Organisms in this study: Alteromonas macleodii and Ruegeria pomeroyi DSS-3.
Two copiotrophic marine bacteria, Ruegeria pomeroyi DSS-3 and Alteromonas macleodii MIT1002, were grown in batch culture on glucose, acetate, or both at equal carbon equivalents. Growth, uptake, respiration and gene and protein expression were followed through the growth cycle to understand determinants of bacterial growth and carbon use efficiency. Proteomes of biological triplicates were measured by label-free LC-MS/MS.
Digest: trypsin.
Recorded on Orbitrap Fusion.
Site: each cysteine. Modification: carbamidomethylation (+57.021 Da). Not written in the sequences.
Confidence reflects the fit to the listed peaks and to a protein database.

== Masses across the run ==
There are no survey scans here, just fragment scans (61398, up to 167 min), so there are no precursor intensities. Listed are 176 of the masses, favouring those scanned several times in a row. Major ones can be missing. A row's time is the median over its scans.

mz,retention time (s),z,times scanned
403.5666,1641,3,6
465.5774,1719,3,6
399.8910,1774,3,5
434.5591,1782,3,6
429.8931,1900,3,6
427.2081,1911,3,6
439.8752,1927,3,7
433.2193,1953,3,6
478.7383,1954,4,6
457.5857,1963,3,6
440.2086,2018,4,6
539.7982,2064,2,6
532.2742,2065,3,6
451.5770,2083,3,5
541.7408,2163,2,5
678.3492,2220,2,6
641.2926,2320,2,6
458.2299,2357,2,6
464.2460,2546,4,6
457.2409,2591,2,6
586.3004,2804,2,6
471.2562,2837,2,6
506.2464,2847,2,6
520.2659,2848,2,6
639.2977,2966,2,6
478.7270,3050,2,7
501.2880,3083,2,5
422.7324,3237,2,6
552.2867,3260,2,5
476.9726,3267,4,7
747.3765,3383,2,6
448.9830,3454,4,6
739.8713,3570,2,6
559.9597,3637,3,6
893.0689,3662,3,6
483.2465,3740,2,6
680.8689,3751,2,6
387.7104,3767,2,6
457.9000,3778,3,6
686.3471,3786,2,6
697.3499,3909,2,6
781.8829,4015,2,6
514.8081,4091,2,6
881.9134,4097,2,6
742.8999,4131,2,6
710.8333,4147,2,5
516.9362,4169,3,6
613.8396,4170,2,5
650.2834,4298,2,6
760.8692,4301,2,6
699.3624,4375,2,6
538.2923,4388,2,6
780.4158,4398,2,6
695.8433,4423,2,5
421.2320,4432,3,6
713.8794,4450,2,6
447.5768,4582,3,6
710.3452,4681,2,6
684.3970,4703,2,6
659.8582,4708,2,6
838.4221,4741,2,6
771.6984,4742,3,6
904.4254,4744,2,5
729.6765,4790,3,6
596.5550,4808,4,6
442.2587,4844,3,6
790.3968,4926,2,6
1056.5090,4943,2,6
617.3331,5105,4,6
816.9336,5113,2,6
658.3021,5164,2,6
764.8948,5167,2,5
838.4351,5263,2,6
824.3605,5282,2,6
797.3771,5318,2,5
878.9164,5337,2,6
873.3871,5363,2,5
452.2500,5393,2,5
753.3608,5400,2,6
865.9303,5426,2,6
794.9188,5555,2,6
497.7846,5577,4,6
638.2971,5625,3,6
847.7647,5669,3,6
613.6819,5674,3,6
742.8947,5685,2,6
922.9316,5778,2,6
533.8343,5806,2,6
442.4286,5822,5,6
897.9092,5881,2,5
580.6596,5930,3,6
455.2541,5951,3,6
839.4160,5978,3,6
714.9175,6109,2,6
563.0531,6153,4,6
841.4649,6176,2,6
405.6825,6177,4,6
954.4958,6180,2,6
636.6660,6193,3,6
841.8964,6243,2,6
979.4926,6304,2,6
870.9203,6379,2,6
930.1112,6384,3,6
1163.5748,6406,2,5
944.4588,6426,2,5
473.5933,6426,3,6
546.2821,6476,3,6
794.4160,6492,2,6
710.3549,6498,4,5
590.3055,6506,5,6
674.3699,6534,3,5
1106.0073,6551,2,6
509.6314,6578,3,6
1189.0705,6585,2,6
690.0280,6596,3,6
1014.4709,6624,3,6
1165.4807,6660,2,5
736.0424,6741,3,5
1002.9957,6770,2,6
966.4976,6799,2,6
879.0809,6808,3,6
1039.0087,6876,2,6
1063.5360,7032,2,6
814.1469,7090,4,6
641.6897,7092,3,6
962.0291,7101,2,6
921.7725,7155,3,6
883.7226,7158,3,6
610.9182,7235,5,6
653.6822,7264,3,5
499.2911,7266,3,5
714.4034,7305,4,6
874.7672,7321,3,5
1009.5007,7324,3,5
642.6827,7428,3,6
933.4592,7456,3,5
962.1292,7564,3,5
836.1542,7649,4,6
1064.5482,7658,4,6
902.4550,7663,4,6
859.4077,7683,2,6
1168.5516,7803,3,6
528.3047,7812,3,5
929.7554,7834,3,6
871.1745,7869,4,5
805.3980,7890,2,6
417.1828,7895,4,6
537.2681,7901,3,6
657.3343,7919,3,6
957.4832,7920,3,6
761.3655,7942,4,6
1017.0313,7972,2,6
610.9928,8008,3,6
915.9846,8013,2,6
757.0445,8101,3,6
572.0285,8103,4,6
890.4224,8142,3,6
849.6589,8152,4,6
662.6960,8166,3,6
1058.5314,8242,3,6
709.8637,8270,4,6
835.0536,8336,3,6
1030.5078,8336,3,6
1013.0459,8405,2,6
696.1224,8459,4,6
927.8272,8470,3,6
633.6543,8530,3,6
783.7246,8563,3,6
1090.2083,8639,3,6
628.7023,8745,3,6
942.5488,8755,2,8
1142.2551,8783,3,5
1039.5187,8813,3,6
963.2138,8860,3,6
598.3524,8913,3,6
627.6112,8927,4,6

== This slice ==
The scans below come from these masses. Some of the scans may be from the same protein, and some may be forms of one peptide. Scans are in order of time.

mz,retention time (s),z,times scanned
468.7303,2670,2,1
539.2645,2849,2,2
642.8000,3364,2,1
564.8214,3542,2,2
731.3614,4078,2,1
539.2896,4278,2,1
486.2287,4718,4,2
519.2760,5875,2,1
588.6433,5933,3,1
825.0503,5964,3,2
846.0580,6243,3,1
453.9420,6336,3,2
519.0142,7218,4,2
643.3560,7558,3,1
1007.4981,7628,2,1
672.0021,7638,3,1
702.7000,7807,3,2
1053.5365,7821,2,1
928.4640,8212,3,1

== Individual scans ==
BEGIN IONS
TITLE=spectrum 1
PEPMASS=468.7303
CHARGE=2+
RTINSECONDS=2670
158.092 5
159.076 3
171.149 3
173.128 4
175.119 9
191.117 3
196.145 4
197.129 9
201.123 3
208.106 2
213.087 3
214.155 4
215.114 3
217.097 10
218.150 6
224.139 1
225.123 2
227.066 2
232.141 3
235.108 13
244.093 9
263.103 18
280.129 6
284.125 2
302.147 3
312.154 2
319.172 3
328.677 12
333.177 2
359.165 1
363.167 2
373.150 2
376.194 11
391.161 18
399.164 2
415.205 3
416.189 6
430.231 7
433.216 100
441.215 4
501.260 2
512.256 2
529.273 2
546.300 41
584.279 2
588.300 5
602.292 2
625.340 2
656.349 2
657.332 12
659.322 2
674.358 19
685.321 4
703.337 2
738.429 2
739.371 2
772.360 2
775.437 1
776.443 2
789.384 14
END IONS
Matched peaks: y1 = 175.119; y2 = 232.141; y3 = 319.172; y4 = 376.194; y5 = 433.216; y6 = 546.300; y7 = 674.358; y8 = 789.384; b2 = 263.103; b3 = 391.161; y1-NH3 = 158.092; y2-NH3 = 215.114; y3-NH3 = 302.147; y4-NH3 = 359.165; y5-H2O = 415.205; y5-NH3 = 416.189; y5-H2O(2+) = 208.106; y6-NH3 = 529.273; y7-H2O = 656.349; y7-NH3 = 657.332; y7-H2O(2+) = 328.677; y8-NH3 = 772.360; b3-H2O = 373.150; a2 = 235.108; a3 = 363.167; internal DQ = 244.093
Best match: FDQIGGSGR [99%]
Source protein: Porin domain-containing protein (SPO2610, Q5LQ85)
Probably co-isolated: DARGTTTLSAPDAK, charge 3, m/z 468.58; its peaks: y2 = 218.150; y3 = 333.177; y4 = 430.231; y6 = 588.300; b6 = 602.292; b7 = 703.337

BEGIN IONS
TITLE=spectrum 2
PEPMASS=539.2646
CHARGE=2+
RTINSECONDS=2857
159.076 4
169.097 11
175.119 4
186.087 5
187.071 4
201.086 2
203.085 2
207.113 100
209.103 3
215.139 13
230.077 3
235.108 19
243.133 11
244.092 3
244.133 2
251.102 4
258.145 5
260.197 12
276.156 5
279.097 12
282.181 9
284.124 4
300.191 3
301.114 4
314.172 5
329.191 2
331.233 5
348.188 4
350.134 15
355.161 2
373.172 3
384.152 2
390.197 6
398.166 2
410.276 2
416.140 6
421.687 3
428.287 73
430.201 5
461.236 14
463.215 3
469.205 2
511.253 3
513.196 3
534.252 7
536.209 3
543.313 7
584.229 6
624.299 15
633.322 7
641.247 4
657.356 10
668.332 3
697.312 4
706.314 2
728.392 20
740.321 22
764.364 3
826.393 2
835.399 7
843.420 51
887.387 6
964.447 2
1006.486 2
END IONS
Matched peaks: y2 = 260.197; y3 = 331.233; y4 = 428.287; y5 = 543.313; y6 = 657.356; y7 = 728.392; y8 = 843.420; y9 = 1006.486; b2 = 235.108; b3 = 350.134; y4-H2O = 410.276; y8-NH3 = 826.393; a2 = 207.113; internal DA-CO = 159.076; internal PA = 169.097; internal AN = 186.087; internal DA = 187.071; internal ND = 230.077; internal YD-CO = 251.102; internal YD = 279.097; internal PAL = 282.181; internal DPA = 284.124; internal DAN = 301.114; internal ANDP = 398.166; internal DAND = 416.140
Best match: AYDANDPALK [99%]
Source protein: Phosphonate monoester hydrolase, putative (SPOA0390, Q5LKJ1)

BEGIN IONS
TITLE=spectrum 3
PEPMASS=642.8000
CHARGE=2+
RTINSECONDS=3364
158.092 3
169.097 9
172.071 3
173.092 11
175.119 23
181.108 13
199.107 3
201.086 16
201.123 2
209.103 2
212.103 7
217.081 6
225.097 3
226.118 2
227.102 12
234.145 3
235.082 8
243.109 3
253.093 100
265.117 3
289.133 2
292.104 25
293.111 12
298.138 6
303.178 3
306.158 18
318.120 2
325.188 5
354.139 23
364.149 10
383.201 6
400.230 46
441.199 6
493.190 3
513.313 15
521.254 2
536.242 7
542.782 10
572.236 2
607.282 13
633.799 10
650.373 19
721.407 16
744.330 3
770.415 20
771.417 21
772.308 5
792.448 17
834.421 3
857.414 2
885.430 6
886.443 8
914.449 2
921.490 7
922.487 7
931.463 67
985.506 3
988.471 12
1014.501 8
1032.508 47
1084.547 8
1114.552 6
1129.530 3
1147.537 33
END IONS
Matched peaks: y1 = 175.119; y2 = 306.158; y4 = 536.242; y5 = 607.282; y7 = 834.421; y8 = 931.463; y9 = 1032.508; y10 = 1147.537; b2 = 253.093; b3 = 354.139; y1-NH3 = 158.092; y2-NH3 = 289.133; y9-H2O = 1014.501; y10-H2O = 1129.530; b2-H2O = 235.082; a2 = 225.097; p-H2O(2+) = 633.799; internal AT = 173.092; internal TP = 199.107; internal PN = 212.103; internal DT = 217.081; internal PNI = 325.188
Best match: HDTPNIATEMR [99%]
Source protein: Phosphonate monoester hydrolase, putative (SPOA0390, Q5LKJ1)
Probably co-isolated: AEYEAAHIPGAR, charge 2, m/z 642.82; its peaks: b2 = 201.086; y3 = 303.178; b3 = 364.149; y4 = 400.230; b4 = 493.190; y5 = 513.313; y6 = 650.373; y7 = 721.407; y8 = 792.448; y9 = 921.490; y10 = 1084.547

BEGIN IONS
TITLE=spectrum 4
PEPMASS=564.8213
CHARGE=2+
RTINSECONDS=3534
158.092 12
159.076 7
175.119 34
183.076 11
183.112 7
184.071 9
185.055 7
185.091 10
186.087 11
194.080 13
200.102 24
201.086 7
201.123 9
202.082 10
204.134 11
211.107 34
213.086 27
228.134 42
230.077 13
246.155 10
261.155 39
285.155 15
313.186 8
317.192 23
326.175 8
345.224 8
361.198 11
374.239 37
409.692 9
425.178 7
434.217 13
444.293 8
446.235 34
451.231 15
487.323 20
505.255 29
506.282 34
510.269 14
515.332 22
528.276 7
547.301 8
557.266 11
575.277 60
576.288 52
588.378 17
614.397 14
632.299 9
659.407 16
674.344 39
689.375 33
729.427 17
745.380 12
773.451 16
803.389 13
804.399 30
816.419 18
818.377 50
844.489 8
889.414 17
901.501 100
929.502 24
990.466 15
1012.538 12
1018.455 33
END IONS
Matched peaks: y2 = 204.134; y3 = 261.155; y4 = 374.239; y5 = 487.323; y7 = 659.407; y8 = 773.451; y9 = 844.489; y10 = 901.501; b2 = 228.134; b3 = 285.155; y11-NH3 = 1012.538; y11-H2O(2+) = 506.282; b2-NH3 = 211.107
Best match: VQGANATLLGGK [99%]
Source protein: Porin domain-containing protein (SPO2610, Q5LQ85)
Probably co-isolated: NDPDLAAGMAR, charge 2, m/z 565.77; its peaks: y1 = 175.119; b2 = 230.077; y2 = 246.155; y4 = 434.217; y5 = 505.255; y6 = 576.288; y7 = 689.375; y8 = 804.399

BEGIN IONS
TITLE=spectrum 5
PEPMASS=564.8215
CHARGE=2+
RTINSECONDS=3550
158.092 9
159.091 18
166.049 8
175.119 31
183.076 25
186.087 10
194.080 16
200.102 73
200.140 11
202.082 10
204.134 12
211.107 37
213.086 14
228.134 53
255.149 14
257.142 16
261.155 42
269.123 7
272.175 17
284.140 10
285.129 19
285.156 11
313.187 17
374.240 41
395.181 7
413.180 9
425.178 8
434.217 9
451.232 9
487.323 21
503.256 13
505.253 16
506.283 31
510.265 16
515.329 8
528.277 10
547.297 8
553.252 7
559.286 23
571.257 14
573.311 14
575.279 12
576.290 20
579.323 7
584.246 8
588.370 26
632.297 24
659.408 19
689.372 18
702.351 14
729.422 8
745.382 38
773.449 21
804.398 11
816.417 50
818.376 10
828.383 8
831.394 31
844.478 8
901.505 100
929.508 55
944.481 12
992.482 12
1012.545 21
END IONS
The same precursor as scan 4 and at about the same time. Shared peaks include that scan's b3, y2, y3, y4, y5, y7, y8 and y10.
Matched peaks: y2 = 204.134; y3 = 261.155; y4 = 374.240; y5 = 487.323; y6 = 588.370; y7 = 659.408; y8 = 773.449; y10 = 901.505; b2 = 228.134; b3 = 285.156; y11-NH3 = 1012.545; y11-H2O(2+) = 506.283; b2-NH3 = 211.107; a2 = 200.140
Best match: VQGANATLLGGK [99%]
Source protein: Porin domain-containing protein (SPO2610, Q5LQ85)
Probably co-isolated: NDPDLAAGMAR, charge 2, m/z 565.77; its peaks: y1 = 175.119; y4 = 434.217; y5 = 505.253; y6 = 576.290; y7 = 689.372; y8 = 804.398

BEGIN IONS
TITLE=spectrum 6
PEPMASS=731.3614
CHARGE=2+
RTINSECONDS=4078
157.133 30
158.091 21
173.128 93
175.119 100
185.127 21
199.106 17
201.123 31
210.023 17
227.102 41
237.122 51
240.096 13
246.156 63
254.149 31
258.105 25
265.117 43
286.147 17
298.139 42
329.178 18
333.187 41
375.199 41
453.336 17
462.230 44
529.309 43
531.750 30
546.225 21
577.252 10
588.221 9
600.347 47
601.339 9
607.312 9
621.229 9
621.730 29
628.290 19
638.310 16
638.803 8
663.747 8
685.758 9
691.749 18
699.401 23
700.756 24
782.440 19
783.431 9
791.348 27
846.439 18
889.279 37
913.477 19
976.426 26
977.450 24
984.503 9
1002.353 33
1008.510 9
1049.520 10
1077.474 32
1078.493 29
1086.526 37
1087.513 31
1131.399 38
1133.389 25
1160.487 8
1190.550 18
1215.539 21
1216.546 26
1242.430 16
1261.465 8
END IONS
Matched peaks: y1 = 175.119; y5 = 628.290; y6 = 791.348; y8 = 976.426; y9 = 1077.474; y10 = 1190.550; y1-NH3 = 158.091; b3-H2O = 254.149
Best match: ASILTGQYAMNHR [75%] / ALVDRWETDEAR picked at isotope +1 [5%]
More than one peptide fits the precursor and some of the fragments.
Source protein: Phosphonate monoester hydrolase, putative (SPOA0390, Q5LKJ1), if the peptide is right

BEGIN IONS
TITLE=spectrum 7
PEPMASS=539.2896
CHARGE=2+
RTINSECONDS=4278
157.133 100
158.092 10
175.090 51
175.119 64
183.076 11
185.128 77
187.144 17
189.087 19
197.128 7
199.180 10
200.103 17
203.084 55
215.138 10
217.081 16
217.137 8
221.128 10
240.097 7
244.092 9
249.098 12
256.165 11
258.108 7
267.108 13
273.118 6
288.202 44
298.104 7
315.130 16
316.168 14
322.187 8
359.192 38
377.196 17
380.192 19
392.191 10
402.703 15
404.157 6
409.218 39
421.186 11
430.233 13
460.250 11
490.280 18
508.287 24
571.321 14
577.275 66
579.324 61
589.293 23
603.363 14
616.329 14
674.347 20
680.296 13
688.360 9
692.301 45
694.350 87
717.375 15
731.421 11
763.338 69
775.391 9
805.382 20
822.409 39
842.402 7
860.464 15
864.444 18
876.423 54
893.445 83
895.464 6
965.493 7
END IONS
Matched peaks: y1 = 175.119; y2 = 322.187; y3 = 409.218; y4 = 508.287; y5 = 579.324; y6 = 694.350; y7 = 822.409; y8 = 893.445; b2 = 185.128; b3 = 256.165; y1-NH3 = 158.092; y3-NH3 = 392.191; y4-H2O = 490.280; y7-NH3 = 805.382; y7-H2O(2+) = 402.703; y8-NH3 = 876.423; a2 = 157.133; internal AQ = 200.103; internal QD = 244.092; internal AQD = 315.130
Best match: ALAQDAVSFR [99%]
Source protein: Phosphonate monoester hydrolase, putative (SPOA0390, Q5LKJ1)
Probably co-isolated: EHIDANYSVEGDLR, charge 3, m/z 539.92; its peaks: b2 = 267.108; y2 = 288.202; b3 = 380.192; y4 = 460.250; y5 = 589.293; b6 = 680.296; y6 = 688.360; y7 = 775.391

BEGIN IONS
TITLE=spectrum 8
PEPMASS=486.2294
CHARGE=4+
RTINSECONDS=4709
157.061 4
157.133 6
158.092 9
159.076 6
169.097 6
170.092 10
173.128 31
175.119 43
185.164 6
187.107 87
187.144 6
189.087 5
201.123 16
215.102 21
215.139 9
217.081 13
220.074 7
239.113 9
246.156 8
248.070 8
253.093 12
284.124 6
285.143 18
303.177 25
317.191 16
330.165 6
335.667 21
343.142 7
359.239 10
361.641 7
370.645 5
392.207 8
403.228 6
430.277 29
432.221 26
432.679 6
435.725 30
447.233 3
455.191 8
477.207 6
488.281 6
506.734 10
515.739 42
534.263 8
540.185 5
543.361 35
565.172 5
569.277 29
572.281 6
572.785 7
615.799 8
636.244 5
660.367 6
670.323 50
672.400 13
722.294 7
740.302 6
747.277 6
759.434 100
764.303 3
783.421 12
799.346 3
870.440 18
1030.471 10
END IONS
Matched peaks: y1 = 175.119; y2 = 246.156; y3 = 303.177; y4 = 432.221; y5 = 569.277; y5(2+) = 285.143; y6 = 670.323; y6(2+) = 335.667; y7(2+) = 392.207; y8 = 870.440; y8(2+) = 435.725; y9 = 1030.471; y9(2+) = 515.739; y10(2+) = 572.281; y11(2+) = 615.799; b7 = 799.346; y1-NH3 = 158.092; y9-H2O(2+) = 506.734; y10(2+)+i = 572.785
Best match: NMDHTLSLCSITHEGAR [99%]
Source protein: Phosphonate monoester hydrolase, putative (SPOA0390, Q5LKJ1)

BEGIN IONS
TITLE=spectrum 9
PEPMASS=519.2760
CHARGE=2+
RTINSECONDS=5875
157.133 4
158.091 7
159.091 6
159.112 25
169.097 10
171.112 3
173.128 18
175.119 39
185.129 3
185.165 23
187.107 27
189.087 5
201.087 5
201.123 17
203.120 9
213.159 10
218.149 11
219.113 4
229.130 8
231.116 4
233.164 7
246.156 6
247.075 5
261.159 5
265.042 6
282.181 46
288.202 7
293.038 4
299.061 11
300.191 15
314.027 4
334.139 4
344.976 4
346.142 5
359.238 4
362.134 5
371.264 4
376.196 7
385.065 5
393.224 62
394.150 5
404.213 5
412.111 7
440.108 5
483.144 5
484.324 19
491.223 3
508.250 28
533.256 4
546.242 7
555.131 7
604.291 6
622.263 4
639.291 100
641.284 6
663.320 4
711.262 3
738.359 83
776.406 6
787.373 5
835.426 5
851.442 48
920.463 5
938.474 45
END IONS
Matched peaks: y1 = 175.119; y2 = 246.156; y3 = 393.224; y4 = 508.250; y5 = 639.291; y6 = 738.359; y7 = 851.442; y8 = 938.474; b2 = 187.107; b3 = 300.191; y1-NH3 = 158.091; y2-NH3 = 229.130; y3-NH3 = 376.196; y4-NH3 = 491.223; y5-NH3 = 622.263; y8-H2O = 920.463; b2-H2O = 169.097; b3-H2O = 282.181; a2 = 159.112; internal SL-CO = 173.128; internal LV-CO = 185.165; internal SL = 201.123; internal VM-CO = 203.120; internal LV = 213.159; internal FA = 219.113; internal VM = 231.116; internal MD = 247.075; internal DFA = 334.139; internal VMD = 346.142
Best match: VSLVMDFAR [99%]
Source protein: ATP-dependent Clp protease adapter protein ClpS (clpS, Q5LMA7)

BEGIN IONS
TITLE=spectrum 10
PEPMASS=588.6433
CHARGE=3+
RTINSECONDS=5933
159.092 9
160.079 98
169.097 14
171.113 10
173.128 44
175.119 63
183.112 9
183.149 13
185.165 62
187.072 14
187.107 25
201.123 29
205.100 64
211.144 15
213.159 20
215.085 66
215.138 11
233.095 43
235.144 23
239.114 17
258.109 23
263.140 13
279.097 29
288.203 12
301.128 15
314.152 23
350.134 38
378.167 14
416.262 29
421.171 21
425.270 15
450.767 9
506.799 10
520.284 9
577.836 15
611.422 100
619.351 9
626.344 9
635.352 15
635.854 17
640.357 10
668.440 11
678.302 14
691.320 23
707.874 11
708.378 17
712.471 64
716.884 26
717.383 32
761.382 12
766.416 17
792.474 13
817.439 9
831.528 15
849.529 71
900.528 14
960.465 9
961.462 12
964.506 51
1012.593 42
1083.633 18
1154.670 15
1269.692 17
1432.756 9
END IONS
Matched peaks: y1 = 175.119; y2 = 288.203; y5 = 611.422; y6 = 712.471; y7 = 849.529; y7(2+) = 425.270; y8 = 1012.593; y8(2+) = 506.799; y9 = 1083.633; y10 = 1154.670; y10(2+) = 577.836; y11 = 1269.692; y11(2+) = 635.352; y12 = 1432.756; y12(2+) = 716.884; y13(2+) = 766.416; b2 = 233.095; y7-H2O = 831.528; y7-H2O(2+) = 416.262; y11-H2O(2+) = 626.344; y12-H2O(2+) = 707.874; b2-H2O = 215.085; b3-H2O = 314.152; a2 = 205.100; internal TV-CO = 173.128; internal TV-H2O = 183.112; internal PL-CO = 183.149; internal DA = 187.072; internal TV = 201.123; internal PL = 211.144; internal VY-CO = 235.144; internal HT = 239.114; internal DAA = 258.109; internal VY = 263.140; internal YD = 279.097; internal YH = 301.128; internal YDA = 350.134; internal VYD = 378.167; internal YDAA = 421.171; y11(2+)+i = 635.854; y12-H2O(2+)+i = 708.378; y12(2+)+i = 717.383
Best match: MTVYDAAYHTPLIIR [99%]
Source protein: Phosphonate monoester hydrolase, putative (SPOA0390, Q5LKJ1)

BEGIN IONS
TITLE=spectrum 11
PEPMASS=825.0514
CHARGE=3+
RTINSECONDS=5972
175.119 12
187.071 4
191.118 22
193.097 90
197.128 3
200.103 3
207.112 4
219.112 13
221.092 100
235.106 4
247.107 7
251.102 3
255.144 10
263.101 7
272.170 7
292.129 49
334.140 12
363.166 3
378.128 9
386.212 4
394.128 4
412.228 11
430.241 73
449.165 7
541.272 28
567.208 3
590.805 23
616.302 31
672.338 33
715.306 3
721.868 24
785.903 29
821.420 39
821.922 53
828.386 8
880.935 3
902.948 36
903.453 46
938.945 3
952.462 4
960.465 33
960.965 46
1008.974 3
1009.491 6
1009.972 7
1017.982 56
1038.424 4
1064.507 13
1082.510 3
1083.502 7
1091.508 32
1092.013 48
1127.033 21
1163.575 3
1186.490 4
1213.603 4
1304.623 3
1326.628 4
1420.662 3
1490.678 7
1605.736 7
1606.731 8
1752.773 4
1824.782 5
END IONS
Matched peaks: y1 = 175.119; y2 = 272.170; y4 = 430.241; y6 = 616.302; y8 = 828.386; y10(2+) = 541.272; y11(2+) = 590.805; y12(2+) = 672.338; y13(2+) = 721.868; y14(2+) = 785.903; y15(2+) = 821.420; y16(2+) = 902.948; y17(2+) = 960.465; y18(2+) = 1017.982; y19(2+) = 1091.508; y20(2+) = 1127.033; b2 = 221.092; b3 = 292.129; y2-NH3 = 255.144; y4-H2O = 412.228; y4-NH3(2+) = 207.112; y10-NH3 = 1064.507; y11-NH3 = 1163.575; y12-NH3 = 1326.628; y18-H2O(2+) = 1008.974; y19-H2O(2+) = 1082.510; a2 = 193.097; internal DA = 187.071; internal AF-CO = 191.118; internal VP = 197.128; internal AQ = 200.103; internal AF = 219.112; internal YA = 235.106; internal FD = 263.101; internal AFD = 334.140; internal YAQ = 363.166; internal FDD = 378.128; internal AFDD = 449.165; y15(2+)+i = 821.922; y16(2+)+i = 903.453; y17(2+)+i = 960.965; y19(2+)+i = 1092.013
Best match: GYAFDDYAQVYVPRPDADGTPR [99%]
Source protein: Phosphonate monoester hydrolase, putative (SPOA0390, Q5LKJ1)

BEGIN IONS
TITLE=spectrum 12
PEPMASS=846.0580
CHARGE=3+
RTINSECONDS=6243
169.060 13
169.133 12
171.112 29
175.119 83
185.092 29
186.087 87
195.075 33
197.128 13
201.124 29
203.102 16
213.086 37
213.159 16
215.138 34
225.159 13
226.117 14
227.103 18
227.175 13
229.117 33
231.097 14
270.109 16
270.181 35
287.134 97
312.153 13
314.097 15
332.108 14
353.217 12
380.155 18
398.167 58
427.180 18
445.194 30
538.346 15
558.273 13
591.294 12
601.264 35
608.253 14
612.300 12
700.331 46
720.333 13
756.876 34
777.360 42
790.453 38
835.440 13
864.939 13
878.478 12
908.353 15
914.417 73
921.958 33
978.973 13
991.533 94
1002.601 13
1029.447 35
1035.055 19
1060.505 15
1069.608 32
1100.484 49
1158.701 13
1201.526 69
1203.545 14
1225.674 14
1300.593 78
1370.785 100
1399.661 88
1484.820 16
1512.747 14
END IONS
Matched peaks: y1 = 175.119; y5 = 591.294; y6 = 720.333; y7 = 777.360; y8 = 914.417; y9 = 1029.447; y10 = 1100.484; y11 = 1201.526; y11(2+) = 601.264; y12 = 1300.593; y13 = 1399.661; y13(2+) = 700.331; y14 = 1512.747; y14(2+) = 756.876; y18(2+) = 978.973; y19(2+) = 1060.505; y22(2+) = 1203.545; b2 = 231.097; b2-H2O = 213.086; b3-H2O = 270.109; b4-H2O = 398.167; a2 = 203.102; internal LG = 171.112; internal GQ = 186.087; internal TL-H2O = 197.128; internal VT = 201.124; internal IV = 213.159; internal TL = 215.138; internal LI = 227.175; internal TGQ = 287.134; internal DDT-H2O = 314.097; internal DDT = 332.108; internal DDTL = 445.194
Best match: ETGQYDDTLIVVTADHGEMLGDR picked at isotope +1 [99%]
Source protein: Phosphonate monoester hydrolase, putative (SPOA0390, Q5LKJ1)

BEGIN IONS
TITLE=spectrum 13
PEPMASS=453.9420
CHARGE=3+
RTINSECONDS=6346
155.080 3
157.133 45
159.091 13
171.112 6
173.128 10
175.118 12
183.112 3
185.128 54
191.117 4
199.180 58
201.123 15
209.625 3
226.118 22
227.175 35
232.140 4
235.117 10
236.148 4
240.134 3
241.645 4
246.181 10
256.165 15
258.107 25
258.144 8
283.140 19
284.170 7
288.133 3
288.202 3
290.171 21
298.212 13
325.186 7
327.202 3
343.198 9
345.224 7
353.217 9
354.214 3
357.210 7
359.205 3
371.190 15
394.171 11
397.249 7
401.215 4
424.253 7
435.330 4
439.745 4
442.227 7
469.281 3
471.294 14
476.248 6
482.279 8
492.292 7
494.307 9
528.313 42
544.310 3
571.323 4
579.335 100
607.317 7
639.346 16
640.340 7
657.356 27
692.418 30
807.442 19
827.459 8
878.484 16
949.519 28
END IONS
Matched peaks: y1 = 175.118; y2 = 232.140; y3 = 345.224; y4 = 482.279; y4(2+) = 241.645; y5 = 579.335; y5(2+) = 290.171; y6 = 692.418; y7 = 807.442; y8 = 878.484; y8(2+) = 439.745; y9 = 949.519; b2 = 227.175; b3 = 298.212; a2 = 199.180; internal LG = 171.112; internal PH = 235.117; internal ALA = 256.165; internal AAD = 258.107; internal ALAA = 327.202; internal LAAD = 371.190
Best match: ILALAADIPHLGR [99%]
Source protein: NIF system FeS cluster assembly NifU N-terminal domain-containing protein (SPO1683, Q5LST3)
Probably co-isolated: IAFSLGLEGPQVK, charge 3, m/z 453.59; its peaks: b2 = 185.128; y2 = 246.181; y4 = 471.294; y5 = 528.313; y6 = 657.356; y8 = 827.459

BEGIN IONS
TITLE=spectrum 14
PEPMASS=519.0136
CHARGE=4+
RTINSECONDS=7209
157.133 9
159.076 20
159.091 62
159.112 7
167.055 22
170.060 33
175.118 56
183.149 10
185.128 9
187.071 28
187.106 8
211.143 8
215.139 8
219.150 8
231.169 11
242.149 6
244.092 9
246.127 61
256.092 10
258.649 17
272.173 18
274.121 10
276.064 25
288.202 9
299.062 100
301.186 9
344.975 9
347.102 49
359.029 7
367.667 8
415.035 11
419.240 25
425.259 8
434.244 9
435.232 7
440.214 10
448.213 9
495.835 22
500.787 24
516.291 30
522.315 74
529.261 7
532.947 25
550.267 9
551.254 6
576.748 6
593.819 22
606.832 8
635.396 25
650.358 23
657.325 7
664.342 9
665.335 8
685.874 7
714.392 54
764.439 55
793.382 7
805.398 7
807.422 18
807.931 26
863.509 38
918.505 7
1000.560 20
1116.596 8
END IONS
Matched peaks: y1 = 175.118; y2 = 288.202; y3 = 425.259; y4 = 522.315; y5 = 635.396; y6 = 764.439; y7 = 863.509; y8 = 1000.560; y8(2+) = 500.787; y10(2+) = 593.819; y11(2+) = 650.358; y12(2+) = 685.874; y13(2+) = 714.392; y14(2+) = 807.422; b2 = 187.071; b3 = 347.102; a2 = 159.076; internal AL-CO = 157.133; internal LP-CO = 183.149; internal AL = 185.128; internal LP = 211.143; internal GAL = 242.149; internal CL-CO = 246.127; internal CL = 274.121; internal DC = 276.064; W immonium = 159.091
Best match: ADCLWGALADHVELPHLR [99%]
Source protein: Phosphonate monoester hydrolase, putative (SPOA0390, Q5LKJ1)

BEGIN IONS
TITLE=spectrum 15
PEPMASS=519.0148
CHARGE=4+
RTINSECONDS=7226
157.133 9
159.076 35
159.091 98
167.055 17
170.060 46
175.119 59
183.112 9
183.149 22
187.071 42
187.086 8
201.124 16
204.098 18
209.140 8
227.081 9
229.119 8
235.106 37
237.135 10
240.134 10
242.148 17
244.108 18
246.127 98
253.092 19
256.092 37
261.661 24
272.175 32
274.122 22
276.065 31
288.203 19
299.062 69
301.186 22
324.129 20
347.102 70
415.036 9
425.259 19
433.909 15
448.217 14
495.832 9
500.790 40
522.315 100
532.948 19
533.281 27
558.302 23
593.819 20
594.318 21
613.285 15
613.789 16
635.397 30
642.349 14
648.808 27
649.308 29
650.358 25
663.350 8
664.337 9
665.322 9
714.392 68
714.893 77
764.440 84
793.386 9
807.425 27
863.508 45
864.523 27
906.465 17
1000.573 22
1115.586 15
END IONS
The same precursor as scan 14 and at about the same time. Shared peaks include scan 14's y6, y7, y8, y8(2+), y10(2+), y11(2+), y13(2+) and y14(2+).
Matched peaks: y1 = 175.119; y2 = 288.203; y3 = 425.259; y4 = 522.315; y4(2+) = 261.661; y5 = 635.397; y6 = 764.440; y7 = 863.508; y8 = 1000.573; y8(2+) = 500.790; y9 = 1115.586; y9(2+) = 558.302; y10(2+) = 593.819; y11(2+) = 650.358; y11(3+) = 433.909; y13(2+) = 714.392; y14(2+) = 807.425; b2 = 187.071; b3 = 347.102; a2 = 159.076; internal VE-CO = 201.124; internal HV-CO = 209.140; internal VE = 229.119; internal HV = 237.135; internal GAL = 242.148; internal WG = 244.108; internal CL-CO = 246.127; internal DH = 253.092; internal CL = 274.122; internal DC = 276.065; internal ADH = 324.129; W immonium = 159.091; y10(2+)+i = 594.318; y13(2+)+i = 714.893
Best match: ADCLWGALADHVELPHLR [99%]
Source protein: Phosphonate monoester hydrolase, putative (SPOA0390, Q5LKJ1)

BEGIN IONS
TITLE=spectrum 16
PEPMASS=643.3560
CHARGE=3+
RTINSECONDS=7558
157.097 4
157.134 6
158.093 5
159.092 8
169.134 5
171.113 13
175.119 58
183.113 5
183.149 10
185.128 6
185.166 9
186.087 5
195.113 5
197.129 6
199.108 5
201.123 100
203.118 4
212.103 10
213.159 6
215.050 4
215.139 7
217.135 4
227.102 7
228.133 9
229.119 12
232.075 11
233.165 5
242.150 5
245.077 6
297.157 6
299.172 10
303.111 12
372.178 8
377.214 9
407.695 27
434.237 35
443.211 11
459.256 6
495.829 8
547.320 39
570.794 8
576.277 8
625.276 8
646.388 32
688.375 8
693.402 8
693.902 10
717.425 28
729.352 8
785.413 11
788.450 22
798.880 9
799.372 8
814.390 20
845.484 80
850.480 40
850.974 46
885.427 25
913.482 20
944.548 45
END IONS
Matched peaks: y1 = 175.119; y3 = 377.214; y4 = 434.237; y5 = 547.320; y6 = 646.388; y7 = 717.425; y9 = 845.484; y10 = 944.548; b2 = 232.075; b3 = 303.111; b9 = 814.390; b10 = 885.427; y1-NH3 = 158.093; internal VG = 157.097; internal AL-CO = 157.134; internal LG = 171.113; internal AL = 185.128; internal VI-CO = 185.166; internal GQ = 186.087; internal VI = 213.159; internal VGA = 228.133; internal ALG = 242.150; internal LGQ = 299.172
Best match: ACALGQAAAAVVGAAVIGTTR [90%]
Source protein: NIF system FeS cluster assembly NifU N-terminal domain-containing protein (SPO1683, Q5LST3)

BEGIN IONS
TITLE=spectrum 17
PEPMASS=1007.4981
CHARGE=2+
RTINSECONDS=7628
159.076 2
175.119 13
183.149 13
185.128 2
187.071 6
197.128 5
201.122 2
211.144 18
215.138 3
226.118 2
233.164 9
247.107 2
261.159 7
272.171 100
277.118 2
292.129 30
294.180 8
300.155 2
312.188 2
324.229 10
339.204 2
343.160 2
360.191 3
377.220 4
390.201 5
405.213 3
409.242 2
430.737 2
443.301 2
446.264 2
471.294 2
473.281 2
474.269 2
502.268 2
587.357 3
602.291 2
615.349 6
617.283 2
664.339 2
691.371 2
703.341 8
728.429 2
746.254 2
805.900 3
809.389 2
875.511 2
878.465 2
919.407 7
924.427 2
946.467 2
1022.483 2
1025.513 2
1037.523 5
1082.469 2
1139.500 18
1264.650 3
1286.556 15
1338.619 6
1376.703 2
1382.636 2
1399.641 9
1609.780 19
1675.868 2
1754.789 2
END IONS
Matched peaks: y1 = 175.119; y2 = 272.171; y5 = 602.291; y6 = 703.341; y8 = 919.407; y9 = 1082.469; y10 = 1139.500; y11 = 1286.556; y12 = 1399.641; y14 = 1609.780; b3 = 292.129; b4 = 405.213; b5 = 502.268; b6 = 615.349; b7 = 728.429; b8 = 875.511; y12-NH3 = 1382.636; a4 = 377.220; a5 = 474.269; a6 = 587.357; internal LP-CO = 183.149; internal LP = 211.144; internal LF-CO = 233.164; internal LF = 261.159; internal LPL = 324.229; internal PLLF = 471.294
Best match: AGYLPLLFGYTDTSQDPR [99%]
Source protein: Phosphonate monoester hydrolase, putative (SPOA0390, Q5LKJ1)

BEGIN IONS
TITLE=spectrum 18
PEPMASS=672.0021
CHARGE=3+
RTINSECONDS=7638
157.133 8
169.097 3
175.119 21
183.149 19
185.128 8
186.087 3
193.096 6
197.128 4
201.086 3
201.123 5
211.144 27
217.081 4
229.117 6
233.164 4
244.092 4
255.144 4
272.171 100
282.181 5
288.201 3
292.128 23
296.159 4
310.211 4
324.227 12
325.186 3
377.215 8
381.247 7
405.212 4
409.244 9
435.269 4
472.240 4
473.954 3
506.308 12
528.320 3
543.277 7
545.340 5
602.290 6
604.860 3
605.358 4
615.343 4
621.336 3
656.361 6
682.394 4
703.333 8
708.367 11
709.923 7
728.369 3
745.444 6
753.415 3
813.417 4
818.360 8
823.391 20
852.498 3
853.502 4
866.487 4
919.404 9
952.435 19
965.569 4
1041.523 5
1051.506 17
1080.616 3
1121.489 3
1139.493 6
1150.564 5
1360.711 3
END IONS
Same neutral mass as scan 17, at another charge and at about the same time. Recurring here: that scan's b4, b6, y1, y2, y5, y6, y8 and y10.
Matched peaks: y1 = 175.119; y2 = 272.171; y5 = 602.290; y6 = 703.333; y7 = 818.360; y8 = 919.404; y10 = 1139.493; b3 = 292.128; b4 = 405.212; b6 = 615.343; y2-NH3 = 255.144; y10-H2O = 1121.489; a4 = 377.215; internal LPL = 324.227; internal PLLFG = 528.320
Best match: AGYLPLLFGYTDTSQDPR [99%]
Source protein: Phosphonate monoester hydrolase, putative (SPOA0390, Q5LKJ1)
Probably co-isolated: IAESALAPLVVEDSDAFLR, charge 3, m/z 672.69; its peaks: b2 = 185.128; y2 = 288.201; y3 = 435.269; b5 = 472.240; y4 = 506.308; y5 = 621.336; b7 = 656.361; y6 = 708.367; b8 = 753.415; y7 = 823.391; y8 = 952.435; b10 = 965.569; y9 = 1051.506; y10 = 1150.564; y12 = 1360.711

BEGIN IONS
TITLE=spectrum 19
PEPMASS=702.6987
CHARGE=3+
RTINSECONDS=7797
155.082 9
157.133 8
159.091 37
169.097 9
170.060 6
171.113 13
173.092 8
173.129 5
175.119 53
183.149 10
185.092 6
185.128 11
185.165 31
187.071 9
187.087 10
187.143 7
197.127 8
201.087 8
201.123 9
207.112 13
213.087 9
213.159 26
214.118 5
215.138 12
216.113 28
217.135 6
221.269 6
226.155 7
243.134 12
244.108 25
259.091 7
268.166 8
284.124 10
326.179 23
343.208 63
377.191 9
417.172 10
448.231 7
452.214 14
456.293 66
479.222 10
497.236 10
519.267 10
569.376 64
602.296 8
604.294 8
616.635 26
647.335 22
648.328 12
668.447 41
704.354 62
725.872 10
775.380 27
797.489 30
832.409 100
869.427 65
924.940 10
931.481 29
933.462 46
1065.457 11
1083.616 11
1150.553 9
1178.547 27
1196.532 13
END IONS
Matched peaks: y1 = 175.119; y3 = 343.208; y4 = 456.293; y5 = 569.376; y6 = 668.447; y7 = 797.489; b5 = 497.236; b12 = 1196.532; y3-NH3 = 326.179; b5-H2O = 479.222; internal PDA = 284.124
Best match: QDGPVPDAPFDGLEVLIPAR [90%]
Source protein: NIF system FeS cluster assembly NifU N-terminal domain-containing protein (SPO1683, Q5LST3)

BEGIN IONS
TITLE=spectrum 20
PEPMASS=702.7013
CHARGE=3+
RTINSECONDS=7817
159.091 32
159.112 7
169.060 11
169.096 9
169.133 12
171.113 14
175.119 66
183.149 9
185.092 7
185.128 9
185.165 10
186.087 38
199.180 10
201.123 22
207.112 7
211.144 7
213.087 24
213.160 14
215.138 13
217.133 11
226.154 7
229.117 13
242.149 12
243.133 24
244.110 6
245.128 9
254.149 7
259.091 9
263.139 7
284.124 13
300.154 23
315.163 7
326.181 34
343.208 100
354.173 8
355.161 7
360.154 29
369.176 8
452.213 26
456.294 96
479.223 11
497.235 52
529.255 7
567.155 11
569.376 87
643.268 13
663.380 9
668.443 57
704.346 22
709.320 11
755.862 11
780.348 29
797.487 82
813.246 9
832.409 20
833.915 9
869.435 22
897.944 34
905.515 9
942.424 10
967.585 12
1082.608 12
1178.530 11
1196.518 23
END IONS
The same precursor as scan 19 and at about the same time. The peaks in common include scan 19's b5, b12, y1, y3, y4, y5, y6 and y7.
Matched peaks: y1 = 175.119; y3 = 343.208; y4 = 456.294; y5 = 569.376; y6 = 668.443; y7 = 797.487; y9 = 967.585; y10 = 1082.608; b5 = 497.235; b7 = 709.320; b8 = 780.348; b12 = 1196.518; y3-NH3 = 326.181; b5-H2O = 479.223; internal AP = 169.096; internal GL = 171.113; internal IP-CO = 183.149; internal PD-CO = 185.092; internal VL-CO = 185.165; internal EV-CO = 201.123; internal IP = 211.144; internal PD = 213.087; internal VL = 213.160; internal LE-CO = 215.138; internal PF-CO = 217.133; internal EV = 229.117; internal LE = 243.133; internal PF = 245.128; internal GPV = 254.149; internal PDA = 284.124; internal GLE = 300.154; internal PFD = 360.154; internal DGPV = 369.176; internal PDAPFD = 643.268
Best match: QDGPVPDAPFDGLEVLIPAR [99%]
Source protein: NIF system FeS cluster assembly NifU N-terminal domain-containing protein (SPO1683, Q5LST3)

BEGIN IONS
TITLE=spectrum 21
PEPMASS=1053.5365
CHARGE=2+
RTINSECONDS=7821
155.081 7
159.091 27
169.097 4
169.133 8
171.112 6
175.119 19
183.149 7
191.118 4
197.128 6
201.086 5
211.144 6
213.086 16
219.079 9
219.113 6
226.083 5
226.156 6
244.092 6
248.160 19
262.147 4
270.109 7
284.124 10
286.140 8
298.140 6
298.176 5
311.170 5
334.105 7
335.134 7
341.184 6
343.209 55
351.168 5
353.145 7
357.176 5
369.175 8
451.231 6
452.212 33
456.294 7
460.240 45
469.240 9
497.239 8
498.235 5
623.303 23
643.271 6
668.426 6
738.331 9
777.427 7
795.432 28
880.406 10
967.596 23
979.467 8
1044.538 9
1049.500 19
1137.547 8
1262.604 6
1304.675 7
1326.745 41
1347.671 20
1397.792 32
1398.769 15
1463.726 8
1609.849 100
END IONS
The same neutral mass as scan 19, in a different charge state and at about the same time. Recurring here: that scan's b5, y1, y3 and y4.
Matched peaks: y1 = 175.119; y3 = 343.209; y4 = 456.294; y9 = 967.596; y12 = 1326.745; y13 = 1397.792; y15 = 1609.849; b2 = 244.092; b5 = 497.239; b2-H2O = 226.083; a5 = 469.240; p-H2O(2+) = 1044.538; internal DGP = 270.109; internal PDA = 284.124; internal DGL = 286.140; internal DGPV = 369.175; internal PDAPFD = 643.271
Best match: QDGPVPDAPFDGLEVLIPAR [90%]
Source protein: NIF system FeS cluster assembly NifU N-terminal domain-containing protein (SPO1683, Q5LST3)

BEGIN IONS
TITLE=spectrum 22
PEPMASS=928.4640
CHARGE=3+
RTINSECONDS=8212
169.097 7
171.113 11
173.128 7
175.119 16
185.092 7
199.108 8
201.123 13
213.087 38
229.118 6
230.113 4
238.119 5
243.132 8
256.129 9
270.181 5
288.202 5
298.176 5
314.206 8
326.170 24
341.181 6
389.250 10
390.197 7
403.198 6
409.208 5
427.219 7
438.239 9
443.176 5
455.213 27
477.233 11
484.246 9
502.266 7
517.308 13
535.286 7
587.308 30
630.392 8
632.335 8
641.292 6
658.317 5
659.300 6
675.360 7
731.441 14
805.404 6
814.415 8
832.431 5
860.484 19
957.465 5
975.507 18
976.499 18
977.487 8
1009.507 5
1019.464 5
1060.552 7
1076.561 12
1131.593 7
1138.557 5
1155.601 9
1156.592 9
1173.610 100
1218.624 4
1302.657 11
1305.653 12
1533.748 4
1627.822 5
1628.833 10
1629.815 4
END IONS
Matched peaks: y1 = 175.119; y2 = 288.202; y3 = 389.250; y4 = 517.308; y5 = 630.392; y6 = 731.441; y7 = 860.484; y8 = 975.507; y9 = 1076.561; y10 = 1173.610; y10(2+) = 587.308; y11 = 1302.657; y14 = 1627.822; y14(2+) = 814.415; b10 = 1009.507; y10-H2O = 1155.601; y10-NH3 = 1156.592; y14-H2O(2+) = 805.404; b11-H2O = 1138.557; internal PA = 169.097; internal LG = 171.113; internal SP = 185.092; internal PT = 199.108; internal DL-CO = 201.123; internal PD = 213.087; internal DL = 229.118; internal QT = 230.113; internal SPA-H2O = 238.119; internal LE = 243.132; internal SPA = 256.129; internal VLG = 270.181; internal PDL = 326.170; internal PASF = 403.198; internal EPTD = 443.176; internal PDLE = 455.213; internal PASFV = 502.266; y14+i = 1628.833
Best match: YSSPASFVLGFPDLEPTDETIQTLR [99%]
Source protein: Phosphonate monoester hydrolase, putative (SPOA0390, Q5LKJ1)

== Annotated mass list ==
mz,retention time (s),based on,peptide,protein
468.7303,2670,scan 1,FDQIGGSGR,Porin domain-containing protein (Q5LQ85)
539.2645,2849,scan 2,AYDANDPALK,"Phosphonate monoester hydrolase, putative (Q5LKJ1)"
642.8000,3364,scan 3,HDTPNIATEMR,"Phosphonate monoester hydrolase, putative (Q5LKJ1)"
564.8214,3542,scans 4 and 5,VQGANATLLGGK,Porin domain-containing protein (Q5LQ85)
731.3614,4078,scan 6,ASILTGQYAMNHR (uncertain),"Phosphonate monoester hydrolase, putative (Q5LKJ1), if the peptide is right"
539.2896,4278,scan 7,ALAQDAVSFR,"Phosphonate monoester hydrolase, putative (Q5LKJ1)"
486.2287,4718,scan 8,NMDHTLSLCSITHEGAR,"Phosphonate monoester hydrolase, putative (Q5LKJ1)"
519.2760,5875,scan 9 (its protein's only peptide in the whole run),VSLVMDFAR,clpS (rests on one peptide)
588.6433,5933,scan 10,MTVYDAAYHTPLIIR,"Phosphonate monoester hydrolase, putative (Q5LKJ1)"
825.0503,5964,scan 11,GYAFDDYAQVYVPRPDADGTPR,"Phosphonate monoester hydrolase, putative (Q5LKJ1)"
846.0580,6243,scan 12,ETGQYDDTLIVVTADHGEMLGDR picked at isotope +1,"Phosphonate monoester hydrolase, putative (Q5LKJ1)"
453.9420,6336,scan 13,ILALAADIPHLGR,NIF system FeS cluster assembly NifU N-terminal domain-containing protein (Q5LST3)
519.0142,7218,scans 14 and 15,ADCLWGALADHVELPHLR,"Phosphonate monoester hydrolase, putative (Q5LKJ1)"
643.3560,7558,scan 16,ACALGQAAAAVVGAAVIGTTR,NIF system FeS cluster assembly NifU N-terminal domain-containing protein (Q5LST3)
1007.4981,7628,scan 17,AGYLPLLFGYTDTSQDPR,"Phosphonate monoester hydrolase, putative (Q5LKJ1)"
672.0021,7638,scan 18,AGYLPLLFGYTDTSQDPR,"Phosphonate monoester hydrolase, putative (Q5LKJ1)"
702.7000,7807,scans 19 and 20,QDGPVPDAPFDGLEVLIPAR,NIF system FeS cluster assembly NifU N-terminal domain-containing protein (Q5LST3)
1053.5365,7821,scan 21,QDGPVPDAPFDGLEVLIPAR,NIF system FeS cluster assembly NifU N-terminal domain-containing protein (Q5LST3)
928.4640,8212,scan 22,YSSPASFVLGFPDLEPTDETIQTLR,"Phosphonate monoester hydrolase, putative (Q5LKJ1)"

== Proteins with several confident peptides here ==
- Scans 1, 4 and 5: 2 peptides of Porin domain-containing protein (SPO2610, Q5LQ85). These scans cover residues 95-103 and 158-169 of its 262 residues.
- Scans 2, 3, 7, 8, 10, 11, 12, 14, 15, 17, 18 and 22: 10 peptides of Phosphonate monoester hydrolase, putative (SPOA0390, Q5LKJ1). These scans cover residues 17-44, 80-90, 92-119, 150-171, 257-281, 304-326, 332-346 and 487-503 of its 509 residues. Scan 6 may belong here too.
- Scans 13, 16, 19, 20 and 21: 3 peptides of NIF system FeS cluster assembly NifU N-terminal domain-containing protein (SPO1683, Q5LST3). These scans cover residues 15-27, 66-86 and 102-121 of its 150 residues.